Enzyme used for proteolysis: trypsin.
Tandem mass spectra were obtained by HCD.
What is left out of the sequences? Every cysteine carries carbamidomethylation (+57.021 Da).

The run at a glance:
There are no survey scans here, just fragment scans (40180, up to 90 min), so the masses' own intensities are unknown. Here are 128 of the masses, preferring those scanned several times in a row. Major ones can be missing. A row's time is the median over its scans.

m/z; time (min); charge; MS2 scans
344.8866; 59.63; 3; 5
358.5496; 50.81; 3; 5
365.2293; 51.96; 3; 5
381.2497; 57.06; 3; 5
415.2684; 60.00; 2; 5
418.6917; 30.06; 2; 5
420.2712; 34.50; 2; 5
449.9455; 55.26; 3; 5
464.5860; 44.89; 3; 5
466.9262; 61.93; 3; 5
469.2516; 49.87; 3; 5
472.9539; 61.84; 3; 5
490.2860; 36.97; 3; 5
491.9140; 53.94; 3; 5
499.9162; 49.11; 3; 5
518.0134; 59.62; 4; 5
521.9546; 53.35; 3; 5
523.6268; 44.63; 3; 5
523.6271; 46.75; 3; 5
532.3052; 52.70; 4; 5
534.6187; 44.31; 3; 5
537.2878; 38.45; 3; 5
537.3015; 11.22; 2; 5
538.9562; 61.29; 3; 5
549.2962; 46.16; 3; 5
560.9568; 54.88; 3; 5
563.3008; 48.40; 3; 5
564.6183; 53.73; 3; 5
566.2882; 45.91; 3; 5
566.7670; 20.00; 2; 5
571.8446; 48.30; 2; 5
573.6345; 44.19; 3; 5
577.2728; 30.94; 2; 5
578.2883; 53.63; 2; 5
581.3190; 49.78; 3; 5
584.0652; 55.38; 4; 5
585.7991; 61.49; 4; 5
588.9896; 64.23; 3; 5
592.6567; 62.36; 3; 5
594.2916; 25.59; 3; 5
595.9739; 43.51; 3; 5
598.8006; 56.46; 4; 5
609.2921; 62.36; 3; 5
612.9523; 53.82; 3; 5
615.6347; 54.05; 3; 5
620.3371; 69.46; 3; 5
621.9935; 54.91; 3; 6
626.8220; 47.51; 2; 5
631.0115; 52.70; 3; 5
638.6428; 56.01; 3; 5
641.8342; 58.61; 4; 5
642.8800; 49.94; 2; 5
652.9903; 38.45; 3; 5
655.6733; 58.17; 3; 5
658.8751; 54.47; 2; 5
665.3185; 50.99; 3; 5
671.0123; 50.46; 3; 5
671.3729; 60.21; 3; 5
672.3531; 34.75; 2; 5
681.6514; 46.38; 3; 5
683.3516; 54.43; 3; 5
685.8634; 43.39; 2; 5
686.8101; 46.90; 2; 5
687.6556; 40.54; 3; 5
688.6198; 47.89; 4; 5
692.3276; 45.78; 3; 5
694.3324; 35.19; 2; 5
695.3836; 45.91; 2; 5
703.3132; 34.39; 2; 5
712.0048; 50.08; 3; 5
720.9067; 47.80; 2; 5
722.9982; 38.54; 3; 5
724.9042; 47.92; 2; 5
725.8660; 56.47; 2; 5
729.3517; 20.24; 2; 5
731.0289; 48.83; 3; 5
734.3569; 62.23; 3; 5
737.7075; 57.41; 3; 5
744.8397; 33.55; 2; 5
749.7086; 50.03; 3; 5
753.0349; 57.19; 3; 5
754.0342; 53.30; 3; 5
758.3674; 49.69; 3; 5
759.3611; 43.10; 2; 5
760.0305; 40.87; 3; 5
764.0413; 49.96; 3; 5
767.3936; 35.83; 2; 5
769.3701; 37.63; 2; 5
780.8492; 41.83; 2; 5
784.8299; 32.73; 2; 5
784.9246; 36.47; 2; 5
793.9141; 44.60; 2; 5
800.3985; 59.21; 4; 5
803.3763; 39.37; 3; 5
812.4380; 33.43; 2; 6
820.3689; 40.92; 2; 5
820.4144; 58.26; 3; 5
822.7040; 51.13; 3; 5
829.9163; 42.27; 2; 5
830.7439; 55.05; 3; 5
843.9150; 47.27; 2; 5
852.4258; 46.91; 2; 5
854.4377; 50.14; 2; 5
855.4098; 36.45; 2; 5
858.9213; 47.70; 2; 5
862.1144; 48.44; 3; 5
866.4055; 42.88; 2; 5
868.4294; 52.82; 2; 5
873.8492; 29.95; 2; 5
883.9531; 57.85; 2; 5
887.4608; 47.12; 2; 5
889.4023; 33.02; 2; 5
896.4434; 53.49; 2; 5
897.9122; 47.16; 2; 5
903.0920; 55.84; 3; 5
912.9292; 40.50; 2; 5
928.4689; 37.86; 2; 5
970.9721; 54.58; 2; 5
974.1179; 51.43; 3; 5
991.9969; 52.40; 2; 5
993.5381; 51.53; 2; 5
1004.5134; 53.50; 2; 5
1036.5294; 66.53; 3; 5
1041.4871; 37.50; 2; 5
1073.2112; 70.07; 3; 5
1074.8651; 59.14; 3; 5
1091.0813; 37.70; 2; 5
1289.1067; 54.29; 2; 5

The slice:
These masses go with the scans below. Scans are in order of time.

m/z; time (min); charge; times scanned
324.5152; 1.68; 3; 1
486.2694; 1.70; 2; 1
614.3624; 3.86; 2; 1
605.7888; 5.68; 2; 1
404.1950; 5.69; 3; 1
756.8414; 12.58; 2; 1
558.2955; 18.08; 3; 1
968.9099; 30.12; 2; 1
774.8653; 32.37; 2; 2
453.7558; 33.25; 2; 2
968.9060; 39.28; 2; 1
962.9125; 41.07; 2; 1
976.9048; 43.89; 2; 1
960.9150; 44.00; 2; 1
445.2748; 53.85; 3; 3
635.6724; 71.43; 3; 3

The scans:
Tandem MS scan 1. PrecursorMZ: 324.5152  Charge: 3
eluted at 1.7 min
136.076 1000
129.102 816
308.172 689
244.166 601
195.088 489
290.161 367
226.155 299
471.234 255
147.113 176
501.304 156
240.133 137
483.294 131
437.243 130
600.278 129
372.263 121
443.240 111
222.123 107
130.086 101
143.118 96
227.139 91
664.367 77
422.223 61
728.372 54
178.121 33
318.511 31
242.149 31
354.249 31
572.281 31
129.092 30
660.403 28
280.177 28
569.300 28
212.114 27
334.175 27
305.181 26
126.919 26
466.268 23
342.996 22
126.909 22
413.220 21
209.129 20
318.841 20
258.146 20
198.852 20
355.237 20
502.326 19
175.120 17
Interpretation: HGLYEKPK - 0.99
Explained peaks: 129.102 is y1-18; 130.086 is y1-17; 136.076 is Imm-Y; 147.113 is y1; 178.121 is y3-17^2; 195.088 is b2; 226.155 is y2-18; 227.139 is y2-17; 240.133 is internal EK-18; 242.149 is y4-18^2; 244.166 is y2; 258.146 is internal EK; 280.177 is a3; 290.161 is b3-18; 308.172 is b3; 318.511 is precursor-18^3; 318.841 is precursor-17^3; 334.175 is internal GLY; 354.249 is y3-18; 355.237 is y3-17; 372.263 is y3; 413.220 is b7^2; 443.240 is a4; 471.234 is b4; 483.294 is y4-18; 501.304 is y4; 572.281 is a5; 600.278 is b5; 664.367 is y5; 728.372 is b6

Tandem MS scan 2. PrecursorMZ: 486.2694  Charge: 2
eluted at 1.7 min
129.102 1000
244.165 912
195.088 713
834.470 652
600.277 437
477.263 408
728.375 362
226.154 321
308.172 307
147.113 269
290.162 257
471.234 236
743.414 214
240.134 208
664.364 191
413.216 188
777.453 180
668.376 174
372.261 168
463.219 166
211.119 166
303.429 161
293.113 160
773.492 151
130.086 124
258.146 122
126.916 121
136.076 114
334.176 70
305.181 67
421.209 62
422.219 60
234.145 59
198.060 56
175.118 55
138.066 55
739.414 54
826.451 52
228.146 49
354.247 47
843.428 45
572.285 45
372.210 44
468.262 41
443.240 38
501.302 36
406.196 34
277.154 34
The same neutral mass as scan 1, in a different charge state and at about the same time. The peaks in common include that scan's b5, b6, b7^2, y1, y2, y3, y4 and y5.
Interpretation: HGLYEKPK - 0.99
Explained peaks: 129.102 is y1-18; 130.086 is y1-17; 136.076 is Imm-Y; 147.113 is y1; 195.088 is b2; 226.154 is y2-18; 240.134 is internal EK-18; 244.165 is y2; 258.146 is internal EK; 277.154 is internal LY; 290.162 is b3-18; 293.113 is internal YE; 308.172 is b3; 334.176 is internal GLY; 354.247 is y3-18; 372.261 is y3; 406.196 is internal LYE; 413.216 is b7^2; 421.209 is internal YEK; 443.240 is a4; 463.219 is internal GLYE; 471.234 is b4; 477.263 is precursor-18^2; 501.302 is y4; 572.285 is a5; 600.277 is b5; 664.364 is y5; 728.375 is b6; 777.453 is y6; 834.470 is y7

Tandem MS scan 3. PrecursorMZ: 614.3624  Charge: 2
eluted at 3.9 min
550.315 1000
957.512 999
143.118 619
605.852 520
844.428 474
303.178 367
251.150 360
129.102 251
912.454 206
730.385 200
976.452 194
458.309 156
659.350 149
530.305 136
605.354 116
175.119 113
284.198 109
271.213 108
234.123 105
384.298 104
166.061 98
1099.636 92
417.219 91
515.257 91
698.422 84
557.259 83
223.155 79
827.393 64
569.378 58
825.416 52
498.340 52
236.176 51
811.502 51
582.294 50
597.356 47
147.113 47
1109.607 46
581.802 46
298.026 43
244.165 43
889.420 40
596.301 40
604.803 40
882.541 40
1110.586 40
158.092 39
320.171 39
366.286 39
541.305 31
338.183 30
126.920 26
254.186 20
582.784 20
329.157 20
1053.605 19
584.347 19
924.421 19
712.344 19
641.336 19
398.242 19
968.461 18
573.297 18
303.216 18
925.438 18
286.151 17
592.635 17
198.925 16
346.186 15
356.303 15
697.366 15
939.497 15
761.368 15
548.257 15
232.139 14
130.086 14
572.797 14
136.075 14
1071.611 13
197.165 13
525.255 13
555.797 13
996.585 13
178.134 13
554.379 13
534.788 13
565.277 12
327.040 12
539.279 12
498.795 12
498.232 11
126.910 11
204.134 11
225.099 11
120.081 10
Interpretation: KK(+14.02)LNAELANGR - 0.45 or KK(+14.02)LNAEIANGR - 0.45
Explained peaks for the first candidate: 158.092 is y1-17; 175.119 is y1; 232.139 is y2; 254.186 is b2-17; 271.213 is b2; 329.157 is y3-17; 346.186 is y3; 356.303 is a3; 366.286 is b3-18; 384.298 is b3; 417.219 is y4; 498.340 is b4; 498.795 is b9^2; 530.305 is y5; 541.305 is y10-18^2; 550.315 is y10^2; 569.378 is b5; 605.354 is precursor-18^2; 605.852 is precursor-17^2; 641.336 is y6-18; 659.350 is y6; 698.422 is b6; 730.385 is y7; 811.502 is b7; 827.393 is y8-17; 844.428 is y8; 882.541 is b8; 939.497 is y9-18; 957.512 is y9; 996.585 is b9; 1053.605 is b10

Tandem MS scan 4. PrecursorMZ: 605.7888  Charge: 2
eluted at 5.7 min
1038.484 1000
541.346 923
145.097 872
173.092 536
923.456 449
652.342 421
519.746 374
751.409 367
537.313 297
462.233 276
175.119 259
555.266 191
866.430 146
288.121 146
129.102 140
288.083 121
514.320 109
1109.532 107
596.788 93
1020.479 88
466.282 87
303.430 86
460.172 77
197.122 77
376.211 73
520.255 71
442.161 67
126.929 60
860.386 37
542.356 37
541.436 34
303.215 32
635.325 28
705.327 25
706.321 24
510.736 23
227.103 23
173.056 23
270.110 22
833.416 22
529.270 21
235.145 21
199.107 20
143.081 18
Interpretation: TADGDVDAYKR - 0.99
Explained peaks: 145.097 is a2; 173.056 is internal DG; 173.092 is b2; 175.119 is y1; 270.110 is b3-18; 288.083 is internal DGD; 288.121 is b3; 303.215 is y2; 376.211 is y6^2; 442.161 is b5-18; 460.172 is b5; 462.233 is y8^2; 466.282 is y3; 510.736 is y9-18^2; 519.746 is y9^2; 537.313 is y4; 555.266 is y10^2; 596.788 is precursor-18^2; 635.325 is y5-17; 652.342 is y5; 751.409 is y6; 866.430 is y7; 923.456 is y8; 1020.479 is y9-18; 1038.484 is y9; 1109.532 is y10

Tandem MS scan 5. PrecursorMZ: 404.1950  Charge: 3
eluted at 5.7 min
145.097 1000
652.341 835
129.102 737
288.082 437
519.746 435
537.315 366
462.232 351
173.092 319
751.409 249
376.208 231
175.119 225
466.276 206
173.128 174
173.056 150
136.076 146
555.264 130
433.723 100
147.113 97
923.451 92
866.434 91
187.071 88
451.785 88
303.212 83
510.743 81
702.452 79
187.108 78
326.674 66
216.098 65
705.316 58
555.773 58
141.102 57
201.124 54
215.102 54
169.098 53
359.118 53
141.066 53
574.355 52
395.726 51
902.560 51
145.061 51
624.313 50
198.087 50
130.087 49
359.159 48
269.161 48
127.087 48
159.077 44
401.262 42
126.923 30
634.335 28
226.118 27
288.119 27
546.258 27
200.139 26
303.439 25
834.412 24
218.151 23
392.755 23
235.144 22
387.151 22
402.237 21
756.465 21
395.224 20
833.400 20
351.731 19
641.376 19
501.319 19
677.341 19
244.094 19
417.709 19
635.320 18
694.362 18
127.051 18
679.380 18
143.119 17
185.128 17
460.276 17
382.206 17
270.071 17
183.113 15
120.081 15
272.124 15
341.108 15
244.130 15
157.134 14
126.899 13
Same neutral mass as scan 4, at another charge and at about the same time. The peaks in common include that scan's y5, y6, y6^2, y7, y8, y8^2, y9^2 and y10^2.
Interpretation: TADGDVDAYKR - 0.99
Explained peaks: 136.076 is Imm-Y; 145.061 is internal DG-28; 145.097 is a2; 159.077 is internal AD-28; 173.056 is internal DG; 173.092 is b2; 175.119 is y1; 187.071 is internal AD; 187.108 is internal DV-28; 215.102 is internal DV; 244.094 is internal ADG; 269.161 is y4^2; 272.124 is internal GDV; 288.082 is internal DGD; 288.119 is b3; 303.212 is y2; 326.674 is y5^2; 359.118 is internal ADGD; 376.208 is y6^2; 387.151 is internal DGDV; 433.723 is y7^2; 462.232 is y8^2; 466.276 is y3; 510.743 is y9-18^2; 519.746 is y9^2; 537.315 is y4; 546.258 is y10-18^2; 555.264 is y10^2; 634.335 is y5-18; 635.320 is y5-17; 652.341 is y5; 751.409 is y6; 866.434 is y7; 923.451 is y8

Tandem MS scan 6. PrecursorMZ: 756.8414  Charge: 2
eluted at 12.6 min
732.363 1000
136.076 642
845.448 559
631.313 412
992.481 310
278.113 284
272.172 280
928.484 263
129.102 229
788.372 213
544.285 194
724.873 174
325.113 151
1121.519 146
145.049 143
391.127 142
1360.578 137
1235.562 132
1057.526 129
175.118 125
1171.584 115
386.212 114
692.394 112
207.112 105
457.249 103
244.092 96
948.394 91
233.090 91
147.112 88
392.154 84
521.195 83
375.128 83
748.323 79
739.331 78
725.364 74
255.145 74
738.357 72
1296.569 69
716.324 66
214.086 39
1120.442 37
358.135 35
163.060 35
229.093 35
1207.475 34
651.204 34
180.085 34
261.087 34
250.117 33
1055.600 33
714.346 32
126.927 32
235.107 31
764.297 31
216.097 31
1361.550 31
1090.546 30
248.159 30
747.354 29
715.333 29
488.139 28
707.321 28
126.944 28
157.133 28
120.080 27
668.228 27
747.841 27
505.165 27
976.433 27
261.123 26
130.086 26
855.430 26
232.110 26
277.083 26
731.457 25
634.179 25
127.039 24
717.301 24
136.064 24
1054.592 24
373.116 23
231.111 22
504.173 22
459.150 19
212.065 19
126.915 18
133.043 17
Interpretation: YNNEM(+15.99)ITSSANPR - 0.99
Explained peaks: 136.076 is Imm-Y; 175.118 is y1; 216.097 is internal NE-28; 229.093 is internal NN; 244.092 is internal NE; 250.117 is a2; 255.145 is y2-17; 261.087 is b2-17; 272.172 is y2; 277.083 is internal EM(+15.99); 278.113 is b2; 358.135 is internal NNE; 373.116 is internal NEM(+15.99)-18; 375.128 is b3-17; 386.212 is y3; 391.127 is internal NEM(+15.99); 392.154 is b3; 457.249 is y4; 504.173 is b4-17; 505.165 is internal NNEM(+15.99); 521.195 is b4; 544.285 is y5; 631.313 is y6; 651.204 is b5-17; 668.228 is b5; 714.346 is y7-18; 715.333 is y7-17; 732.363 is y7; 747.841 is precursor-18^2; 748.323 is precursor-17^2; 764.297 is b6-17; 845.448 is y8; 928.484 is y9-64; 992.481 is y9; 1057.526 is y10-64; 1121.519 is y10; 1235.562 is y11

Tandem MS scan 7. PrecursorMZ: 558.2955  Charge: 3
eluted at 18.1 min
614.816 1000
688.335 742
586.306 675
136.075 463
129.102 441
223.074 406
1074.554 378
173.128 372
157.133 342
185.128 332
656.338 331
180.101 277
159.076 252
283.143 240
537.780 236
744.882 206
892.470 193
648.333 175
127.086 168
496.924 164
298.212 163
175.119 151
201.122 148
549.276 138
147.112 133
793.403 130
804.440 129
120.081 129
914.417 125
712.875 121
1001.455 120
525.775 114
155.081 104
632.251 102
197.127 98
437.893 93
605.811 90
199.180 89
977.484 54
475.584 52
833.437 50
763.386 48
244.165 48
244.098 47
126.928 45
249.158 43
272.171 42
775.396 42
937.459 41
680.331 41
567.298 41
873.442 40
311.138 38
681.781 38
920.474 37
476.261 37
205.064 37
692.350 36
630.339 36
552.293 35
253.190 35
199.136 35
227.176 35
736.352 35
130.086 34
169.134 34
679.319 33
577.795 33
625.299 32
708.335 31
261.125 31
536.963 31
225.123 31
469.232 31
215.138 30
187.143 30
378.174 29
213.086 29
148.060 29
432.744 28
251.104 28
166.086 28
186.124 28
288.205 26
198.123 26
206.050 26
Interpretation: ALIM(+15.99)GPPGSGKGTVSER - 0.99
Explained peaks: 127.086 is internal GP-28; 155.081 is internal GP; 157.133 is a2; 159.076 is internal GT; 173.128 is internal TV-28; 175.119 is y1; 185.128 is b2; 186.124 is internal GK; 199.180 is internal LI-28; 201.122 is internal TV; 205.064 is internal M(+15.99)G; 227.176 is internal LI; 261.125 is internal IM(+15.99); 298.212 is b3; 496.924 is y15^3; 536.963 is precursor-64^3; 537.780 is y11^2; 552.293 is precursor-18^3; 577.795 is y12-17^2; 586.306 is y12^2; 605.811 is y13-18^2; 614.816 is y13^2; 648.333 is y6; 656.338 is y14-64^2; 688.335 is y14^2; 712.875 is y15-64^2; 744.882 is y15^2; 920.474 is y9; 1074.554 is y11

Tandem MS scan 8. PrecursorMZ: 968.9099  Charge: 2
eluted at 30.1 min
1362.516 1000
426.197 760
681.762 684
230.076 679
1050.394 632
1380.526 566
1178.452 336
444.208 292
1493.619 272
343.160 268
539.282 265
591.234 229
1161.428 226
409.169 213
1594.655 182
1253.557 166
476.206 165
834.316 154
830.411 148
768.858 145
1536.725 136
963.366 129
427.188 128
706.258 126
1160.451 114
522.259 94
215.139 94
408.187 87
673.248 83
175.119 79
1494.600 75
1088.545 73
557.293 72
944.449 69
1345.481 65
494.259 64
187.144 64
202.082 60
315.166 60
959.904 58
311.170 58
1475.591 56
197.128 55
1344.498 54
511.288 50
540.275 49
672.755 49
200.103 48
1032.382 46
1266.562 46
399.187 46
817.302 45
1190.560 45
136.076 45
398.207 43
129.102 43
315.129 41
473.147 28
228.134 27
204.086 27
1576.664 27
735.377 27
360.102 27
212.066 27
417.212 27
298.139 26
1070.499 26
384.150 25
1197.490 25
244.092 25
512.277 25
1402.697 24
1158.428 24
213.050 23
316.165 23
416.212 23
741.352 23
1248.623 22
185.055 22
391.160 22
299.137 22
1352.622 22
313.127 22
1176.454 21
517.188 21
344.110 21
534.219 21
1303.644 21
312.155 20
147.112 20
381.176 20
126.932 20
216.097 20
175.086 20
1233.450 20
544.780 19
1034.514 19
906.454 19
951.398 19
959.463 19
Interpretation: DNLTLW(+15.99)QSEQDDRDGE - 0.90
Explained peaks: 187.144 is internal LT-28; 197.128 is internal LT-18; 202.082 is a2; 212.066 is b2-18; 213.050 is b2-17; 215.139 is internal LT; 216.097 is internal QS; 228.134 is internal NL; 230.076 is b2; 244.092 is internal QD; 315.166 is a3; 316.165 is internal LW(+15.99); 343.160 is b3; 416.212 is a4; 417.212 is internal TLW(+15.99); 426.197 is b4-18; 444.208 is b4; 476.206 is y4; 517.188 is y9-17^2; 539.282 is b5-18; 557.293 is b5; 591.234 is y5; 681.762 is y11-18^2; 706.258 is y6; 741.352 is b6-18; 834.316 is y7; 959.904 is precursor-18^2; 963.366 is y8; 1032.382 is y9-18; 1050.394 is y9; 1160.451 is y10-18; 1161.428 is y10-17; 1178.452 is y10; 1362.516 is y11-18; 1380.526 is y11; 1475.591 is y12-18; 1493.619 is y12; 1594.655 is y13

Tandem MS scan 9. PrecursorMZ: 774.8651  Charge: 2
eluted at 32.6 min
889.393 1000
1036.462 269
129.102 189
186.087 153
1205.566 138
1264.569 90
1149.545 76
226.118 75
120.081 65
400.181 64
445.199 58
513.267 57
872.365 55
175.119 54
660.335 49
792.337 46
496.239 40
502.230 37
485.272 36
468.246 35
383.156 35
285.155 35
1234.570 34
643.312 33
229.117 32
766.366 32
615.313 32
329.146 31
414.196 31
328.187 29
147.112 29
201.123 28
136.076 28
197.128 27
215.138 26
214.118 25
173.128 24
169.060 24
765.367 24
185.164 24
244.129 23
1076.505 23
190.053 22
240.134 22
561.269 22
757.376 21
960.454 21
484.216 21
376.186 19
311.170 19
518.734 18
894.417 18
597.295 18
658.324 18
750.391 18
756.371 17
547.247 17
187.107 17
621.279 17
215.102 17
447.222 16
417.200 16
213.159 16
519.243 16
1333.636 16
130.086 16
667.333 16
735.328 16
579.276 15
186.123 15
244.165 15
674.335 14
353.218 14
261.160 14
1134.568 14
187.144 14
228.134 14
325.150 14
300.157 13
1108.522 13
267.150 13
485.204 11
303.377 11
Interpretation: VTQGQNQSGSGGAGGDK picked at isotope +1 - 0.65
Explained peaks: 129.102 is y1-18; 130.086 is y1-17; 147.112 is y1; 173.128 is a2; 201.123 is b2; 244.129 is y2-18; 311.170 is b3-18; 376.186 is y4; 447.222 is y5; 561.269 is y7; 756.371 is b7; 757.376 is b7 M+1; 792.337 is y10

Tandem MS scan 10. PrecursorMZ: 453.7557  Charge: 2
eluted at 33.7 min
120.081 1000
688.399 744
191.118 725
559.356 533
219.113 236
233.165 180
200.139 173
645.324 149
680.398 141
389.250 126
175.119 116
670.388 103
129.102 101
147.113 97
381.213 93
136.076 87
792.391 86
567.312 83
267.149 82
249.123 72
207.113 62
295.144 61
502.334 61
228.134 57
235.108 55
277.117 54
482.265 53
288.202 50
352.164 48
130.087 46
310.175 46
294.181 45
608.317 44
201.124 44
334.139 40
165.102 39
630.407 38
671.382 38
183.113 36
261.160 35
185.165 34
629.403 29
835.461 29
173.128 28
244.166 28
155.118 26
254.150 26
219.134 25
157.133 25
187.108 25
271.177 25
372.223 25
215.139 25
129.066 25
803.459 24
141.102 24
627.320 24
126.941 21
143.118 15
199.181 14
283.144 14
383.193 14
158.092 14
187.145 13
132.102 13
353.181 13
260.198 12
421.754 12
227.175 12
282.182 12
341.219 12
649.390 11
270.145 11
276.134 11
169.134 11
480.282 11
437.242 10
Interpretation: AFEGITLR - 0.99
Explained peaks: 120.081 is Imm-F; 158.092 is y1-17; 175.119 is y1; 187.145 is internal IT-28; 191.118 is a2; 215.139 is internal IT; 219.113 is b2; 249.123 is internal FE-28; 271.177 is y2-17; 277.117 is internal FE; 288.202 is y2; 334.139 is internal FEG; 372.223 is y3-17; 389.250 is y3; 502.334 is y4; 559.356 is y5; 670.388 is y6-18; 688.399 is y6; 835.461 is y7

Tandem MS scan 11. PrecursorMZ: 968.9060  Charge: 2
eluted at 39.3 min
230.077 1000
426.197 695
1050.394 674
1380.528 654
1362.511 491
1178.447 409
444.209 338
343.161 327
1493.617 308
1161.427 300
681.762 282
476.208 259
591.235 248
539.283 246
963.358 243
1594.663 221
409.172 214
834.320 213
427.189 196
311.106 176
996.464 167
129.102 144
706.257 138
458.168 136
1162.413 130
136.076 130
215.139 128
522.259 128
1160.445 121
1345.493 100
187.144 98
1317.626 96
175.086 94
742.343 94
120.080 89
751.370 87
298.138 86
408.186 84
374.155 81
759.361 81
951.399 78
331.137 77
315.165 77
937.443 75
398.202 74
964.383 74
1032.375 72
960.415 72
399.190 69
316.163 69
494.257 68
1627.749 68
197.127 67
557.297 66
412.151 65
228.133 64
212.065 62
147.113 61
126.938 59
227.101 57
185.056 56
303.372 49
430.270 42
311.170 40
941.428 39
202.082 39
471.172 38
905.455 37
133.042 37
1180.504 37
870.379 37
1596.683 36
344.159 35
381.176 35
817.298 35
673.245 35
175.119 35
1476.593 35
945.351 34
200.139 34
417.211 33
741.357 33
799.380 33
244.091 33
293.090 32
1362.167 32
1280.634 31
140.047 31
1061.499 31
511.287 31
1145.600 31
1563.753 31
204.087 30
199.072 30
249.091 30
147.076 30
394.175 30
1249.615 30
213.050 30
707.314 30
The same precursor as scan 8, but 9 min later. Shared peaks include scan 8's y6, y7, y8, y9, y10, y11, y12 and y13.
Interpretation: DNLTLW(+15.99)QSEQDDRDGE - 0.90
Explained peaks: 187.144 is internal LT-28; 197.127 is internal LT-18; 200.139 is internal NL-28; 202.082 is a2; 212.065 is b2-18; 213.050 is b2-17; 215.139 is internal LT; 228.133 is internal NL; 230.077 is b2; 244.091 is internal QD; 315.165 is a3; 316.163 is internal LW(+15.99); 331.137 is internal W(+15.99)Q; 343.161 is b3; 417.211 is internal TLW(+15.99); 426.197 is b4-18; 427.189 is b4-17; 444.209 is b4; 476.208 is y4; 539.283 is b5-18; 557.297 is b5; 591.235 is y5; 681.762 is y11-18^2; 706.257 is y6; 741.357 is b6-18; 742.343 is b6-17; 759.361 is b6; 817.298 is y7-17; 834.320 is y7; 945.351 is y8-18; 963.358 is y8; 1032.375 is y9-18; 1050.394 is y9; 1160.445 is y10-18; 1161.427 is y10-17; 1178.447 is y10; 1362.511 is y11-18; 1380.528 is y11; 1476.593 is y12-17; 1493.617 is y12; 1594.663 is y13

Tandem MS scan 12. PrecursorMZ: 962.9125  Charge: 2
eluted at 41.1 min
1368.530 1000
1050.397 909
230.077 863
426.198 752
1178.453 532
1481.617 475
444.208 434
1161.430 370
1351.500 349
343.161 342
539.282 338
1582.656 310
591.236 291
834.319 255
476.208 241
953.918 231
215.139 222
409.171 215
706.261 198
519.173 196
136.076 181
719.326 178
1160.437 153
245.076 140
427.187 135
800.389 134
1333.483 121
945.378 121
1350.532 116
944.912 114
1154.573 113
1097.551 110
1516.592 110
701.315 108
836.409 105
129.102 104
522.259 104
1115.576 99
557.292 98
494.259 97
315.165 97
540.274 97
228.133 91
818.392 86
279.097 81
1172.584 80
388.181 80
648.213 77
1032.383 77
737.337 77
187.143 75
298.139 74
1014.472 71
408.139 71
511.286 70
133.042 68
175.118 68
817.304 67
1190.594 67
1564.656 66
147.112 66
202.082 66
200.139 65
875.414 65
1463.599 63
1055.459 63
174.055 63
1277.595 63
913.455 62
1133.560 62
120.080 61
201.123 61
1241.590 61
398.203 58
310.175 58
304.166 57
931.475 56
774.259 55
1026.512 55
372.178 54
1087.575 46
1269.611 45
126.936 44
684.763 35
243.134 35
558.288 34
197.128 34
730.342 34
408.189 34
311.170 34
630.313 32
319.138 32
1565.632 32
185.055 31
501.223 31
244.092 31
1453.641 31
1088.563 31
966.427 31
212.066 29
Against scan 11, this peptide measures about 11.99 Da lighter. The peaks in common include that scan's b4, b5, y4, y5, y6, y7, y9 and y10. Shifted by that mass: that scan's y11 to 1368.530, y12 to 1481.617, y13 to 1582.656.
Interpretation: DNLTLW(+3.99)QSEQDDRDGE - 0.90
Explained peaks: 187.143 is internal LT-28; 197.128 is internal LT-18; 200.139 is internal NL-28; 202.082 is a2; 212.066 is b2-18; 215.139 is internal LT; 228.133 is internal NL; 230.077 is b2; 244.092 is internal QD; 304.166 is internal LW(+3.99); 315.165 is a3; 319.138 is internal W(+3.99)Q; 343.161 is b3; 426.198 is b4-18; 444.208 is b4; 476.208 is y4; 539.282 is b5-18; 557.292 is b5; 591.236 is y5; 684.763 is y11^2; 706.261 is y6; 730.342 is b6-17; 834.319 is y7; 1032.383 is y9-18; 1050.397 is y9; 1160.437 is y10-18; 1161.430 is y10-17; 1178.453 is y10; 1351.500 is y11-17; 1368.530 is y11; 1463.599 is y12-18; 1481.617 is y12; 1564.656 is y13-18; 1565.632 is y13-17; 1582.656 is y13

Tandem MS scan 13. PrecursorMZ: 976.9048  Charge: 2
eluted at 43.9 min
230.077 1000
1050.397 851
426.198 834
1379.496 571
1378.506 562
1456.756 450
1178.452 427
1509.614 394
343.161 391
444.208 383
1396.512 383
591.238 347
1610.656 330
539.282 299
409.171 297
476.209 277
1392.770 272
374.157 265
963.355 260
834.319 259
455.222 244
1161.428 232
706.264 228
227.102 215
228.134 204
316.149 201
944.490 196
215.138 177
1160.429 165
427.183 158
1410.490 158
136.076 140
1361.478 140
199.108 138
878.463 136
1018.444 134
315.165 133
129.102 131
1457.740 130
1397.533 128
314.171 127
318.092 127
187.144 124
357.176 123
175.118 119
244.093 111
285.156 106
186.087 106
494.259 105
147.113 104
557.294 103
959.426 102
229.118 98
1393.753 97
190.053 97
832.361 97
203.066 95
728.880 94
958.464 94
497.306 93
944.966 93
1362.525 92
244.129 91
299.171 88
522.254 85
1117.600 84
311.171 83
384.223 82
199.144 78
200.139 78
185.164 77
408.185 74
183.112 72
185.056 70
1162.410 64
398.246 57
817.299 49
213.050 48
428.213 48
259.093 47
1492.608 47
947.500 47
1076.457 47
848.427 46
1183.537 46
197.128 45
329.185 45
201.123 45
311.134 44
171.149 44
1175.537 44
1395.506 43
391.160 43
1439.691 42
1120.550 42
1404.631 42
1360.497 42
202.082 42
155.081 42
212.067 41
Compared with scan 8, the neutral mass is about 15.99 Da heavier. Shared peaks include that scan's b5, y4, y5, y6, y7, y8, y9 and y10. Shifted by that mass: that scan's y11 to 1396.512, y12 to 1509.614, y13 to 1610.656.
Interpretation: DNLTLW(+31.99)QSEQDDRDGE - 0.90
Explained peaks: 187.144 is internal LT-28; 197.128 is internal LT-18; 200.139 is internal NL-28; 202.082 is a2; 212.067 is b2-18; 213.050 is b2-17; 215.138 is internal LT; 228.134 is internal NL; 230.077 is b2; 244.093 is internal QD; 315.165 is a3; 343.161 is b3; 426.198 is b4-18; 427.183 is b4-17; 444.208 is b4; 476.209 is y4; 539.282 is b5-18; 557.294 is b5; 591.238 is y5; 706.264 is y6; 817.299 is y7-17; 834.319 is y7; 963.355 is y8; 1050.397 is y9; 1161.428 is y10-17; 1178.452 is y10; 1378.506 is y11-18; 1379.496 is y11-17; 1396.512 is y11; 1509.614 is y12; 1610.656 is y13

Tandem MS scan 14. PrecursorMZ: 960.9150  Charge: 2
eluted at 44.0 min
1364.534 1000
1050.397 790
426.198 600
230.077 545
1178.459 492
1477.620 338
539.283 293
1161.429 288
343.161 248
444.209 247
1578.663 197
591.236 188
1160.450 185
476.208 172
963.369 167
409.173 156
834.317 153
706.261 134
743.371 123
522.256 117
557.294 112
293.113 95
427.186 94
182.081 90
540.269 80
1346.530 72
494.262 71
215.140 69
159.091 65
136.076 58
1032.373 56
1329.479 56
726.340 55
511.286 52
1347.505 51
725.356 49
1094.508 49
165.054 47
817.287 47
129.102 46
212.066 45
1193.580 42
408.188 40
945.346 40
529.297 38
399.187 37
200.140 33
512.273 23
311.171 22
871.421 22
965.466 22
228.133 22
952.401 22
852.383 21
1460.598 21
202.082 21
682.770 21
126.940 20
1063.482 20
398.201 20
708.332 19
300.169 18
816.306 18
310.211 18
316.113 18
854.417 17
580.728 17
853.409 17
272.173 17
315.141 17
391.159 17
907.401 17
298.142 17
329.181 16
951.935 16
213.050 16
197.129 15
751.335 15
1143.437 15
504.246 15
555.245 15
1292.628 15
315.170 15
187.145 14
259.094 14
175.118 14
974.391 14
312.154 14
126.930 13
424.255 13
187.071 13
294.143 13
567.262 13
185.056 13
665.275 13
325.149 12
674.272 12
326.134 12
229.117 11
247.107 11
Relative to scan 12, the neutral mass is about 4.00 Da lighter. The peaks in common include that scan's b4, b5, y4, y5, y6, y7, y9 and y10. Moved by the same mass, divided by the ion's charge: scan 12's y11 to 1364.534, y11^2 to 682.770, y12 to 1477.620, y13 to 1578.663.
Interpretation: DNLTLWQSEQDDRDGE - 0.99
Explained peaks: 159.091 is Imm-W; 187.071 is y2-18; 187.145 is internal LT-28; 197.129 is internal LT-18; 200.140 is internal NL-28; 202.082 is a2; 212.066 is b2-18; 213.050 is b2-17; 215.140 is internal LT; 228.133 is internal NL; 230.077 is b2; 272.173 is internal LW-28; 300.169 is internal LW; 311.171 is internal NLT-18; 315.170 is a3; 325.149 is b3-18; 326.134 is b3-17; 329.181 is internal NLT; 343.161 is b3; 426.198 is b4-18; 427.186 is b4-17; 444.209 is b4; 476.208 is y4; 529.297 is a5; 539.283 is b5-18; 540.269 is b5-17; 557.294 is b5; 580.728 is y10-18^2; 591.236 is y5; 682.770 is y11^2; 706.261 is y6; 725.356 is b6-18; 726.340 is b6-17; 743.371 is b6; 816.306 is y7-18; 817.287 is y7-17; 834.317 is y7; 853.409 is b7-18; 854.417 is b7-18 M+1; 871.421 is b7; 945.346 is y8-18; 952.401 is precursor-17^2; 963.369 is y8; 1032.373 is y9-18; 1050.397 is y9; 1160.450 is y10-18; 1161.429 is y10-17; 1178.459 is y10; 1346.530 is y11-18; 1347.505 is y11-17; 1364.534 is y11; 1460.598 is y12-17; 1477.620 is y12; 1578.663 is y13

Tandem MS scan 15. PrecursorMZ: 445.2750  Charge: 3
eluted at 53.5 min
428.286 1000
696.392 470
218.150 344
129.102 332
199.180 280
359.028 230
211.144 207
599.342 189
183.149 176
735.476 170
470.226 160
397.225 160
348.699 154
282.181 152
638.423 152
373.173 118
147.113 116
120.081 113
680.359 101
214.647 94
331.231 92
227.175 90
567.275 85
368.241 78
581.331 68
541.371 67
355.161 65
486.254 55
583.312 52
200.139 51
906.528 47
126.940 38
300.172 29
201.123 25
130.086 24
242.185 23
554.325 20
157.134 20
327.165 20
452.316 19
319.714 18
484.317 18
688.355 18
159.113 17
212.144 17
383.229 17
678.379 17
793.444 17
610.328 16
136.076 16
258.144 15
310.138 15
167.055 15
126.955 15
Interpretation: LIKEDPPIPLAK - 0.99
Explained peaks: 129.102 is y1-18; 130.086 is y1-17; 147.113 is y1; 183.149 is internal PI-28; 199.180 is a2; 200.139 is y2-18; 201.123 is y2-17; 211.144 is internal PI; 214.647 is y4^2; 218.150 is y2; 227.175 is b2; 242.185 is internal IK; 258.144 is internal KE; 282.181 is internal PLA; 300.172 is b5^2; 310.138 is internal DPP; 319.714 is y6^2; 331.231 is y3; 348.699 is b6^2; 355.161 is internal KED-18; 368.241 is y7^2; 373.173 is internal KED; 397.225 is b7^2; 428.286 is y4; 470.226 is internal KEDP; 484.317 is b4; 486.254 is internal IKED; 541.371 is y5; 554.325 is y10^2; 581.331 is b5-18; 599.342 is b5; 638.423 is y6; 678.379 is b6-18; 696.392 is b6; 735.476 is y7; 793.444 is b7; 906.528 is b8

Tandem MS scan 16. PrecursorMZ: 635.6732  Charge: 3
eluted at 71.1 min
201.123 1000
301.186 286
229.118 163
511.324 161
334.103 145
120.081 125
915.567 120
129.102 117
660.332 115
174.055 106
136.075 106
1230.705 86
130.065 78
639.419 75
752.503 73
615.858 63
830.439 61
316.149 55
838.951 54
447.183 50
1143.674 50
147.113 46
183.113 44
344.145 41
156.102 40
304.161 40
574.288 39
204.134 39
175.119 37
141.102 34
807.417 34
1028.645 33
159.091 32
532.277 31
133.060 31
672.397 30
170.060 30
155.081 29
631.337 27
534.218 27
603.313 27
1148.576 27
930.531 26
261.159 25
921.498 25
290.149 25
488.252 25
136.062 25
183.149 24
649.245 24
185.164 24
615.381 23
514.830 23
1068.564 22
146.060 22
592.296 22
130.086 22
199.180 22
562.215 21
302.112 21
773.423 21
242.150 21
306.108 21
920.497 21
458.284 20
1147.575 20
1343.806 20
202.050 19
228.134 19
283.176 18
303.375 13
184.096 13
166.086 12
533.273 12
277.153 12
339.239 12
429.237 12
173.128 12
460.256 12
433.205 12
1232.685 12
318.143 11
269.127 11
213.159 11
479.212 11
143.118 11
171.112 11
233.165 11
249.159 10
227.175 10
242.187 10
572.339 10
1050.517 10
Interpretation: unidentified

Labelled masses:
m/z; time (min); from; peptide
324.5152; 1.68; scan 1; HGLYEKPK
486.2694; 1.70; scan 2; HGLYEKPK
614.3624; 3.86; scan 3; KK(+14.02)LNAELANGR (I or L uncertain)
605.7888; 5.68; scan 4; TADGDVDAYKR
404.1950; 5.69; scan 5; TADGDVDAYKR
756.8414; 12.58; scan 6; YNNEM(+15.99)ITSSANPR
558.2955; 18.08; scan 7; ALIM(+15.99)GPPGSGKGTVSER
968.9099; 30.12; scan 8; DNLTLW(+15.99)QSEQDDRDGE
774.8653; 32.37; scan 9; VTQGQNQSGSGGAGGDK picked at isotope +1 (uncertain)
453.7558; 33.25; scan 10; AFEGITLR
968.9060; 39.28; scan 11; DNLTLW(+15.99)QSEQDDRDGE
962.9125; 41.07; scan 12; DNLTLW(+3.99)QSEQDDRDGE
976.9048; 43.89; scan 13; DNLTLW(+31.99)QSEQDDRDGE
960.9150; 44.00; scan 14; DNLTLWQSEQDDRDGE
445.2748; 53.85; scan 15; LIKEDPPIPLAK
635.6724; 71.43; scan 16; no label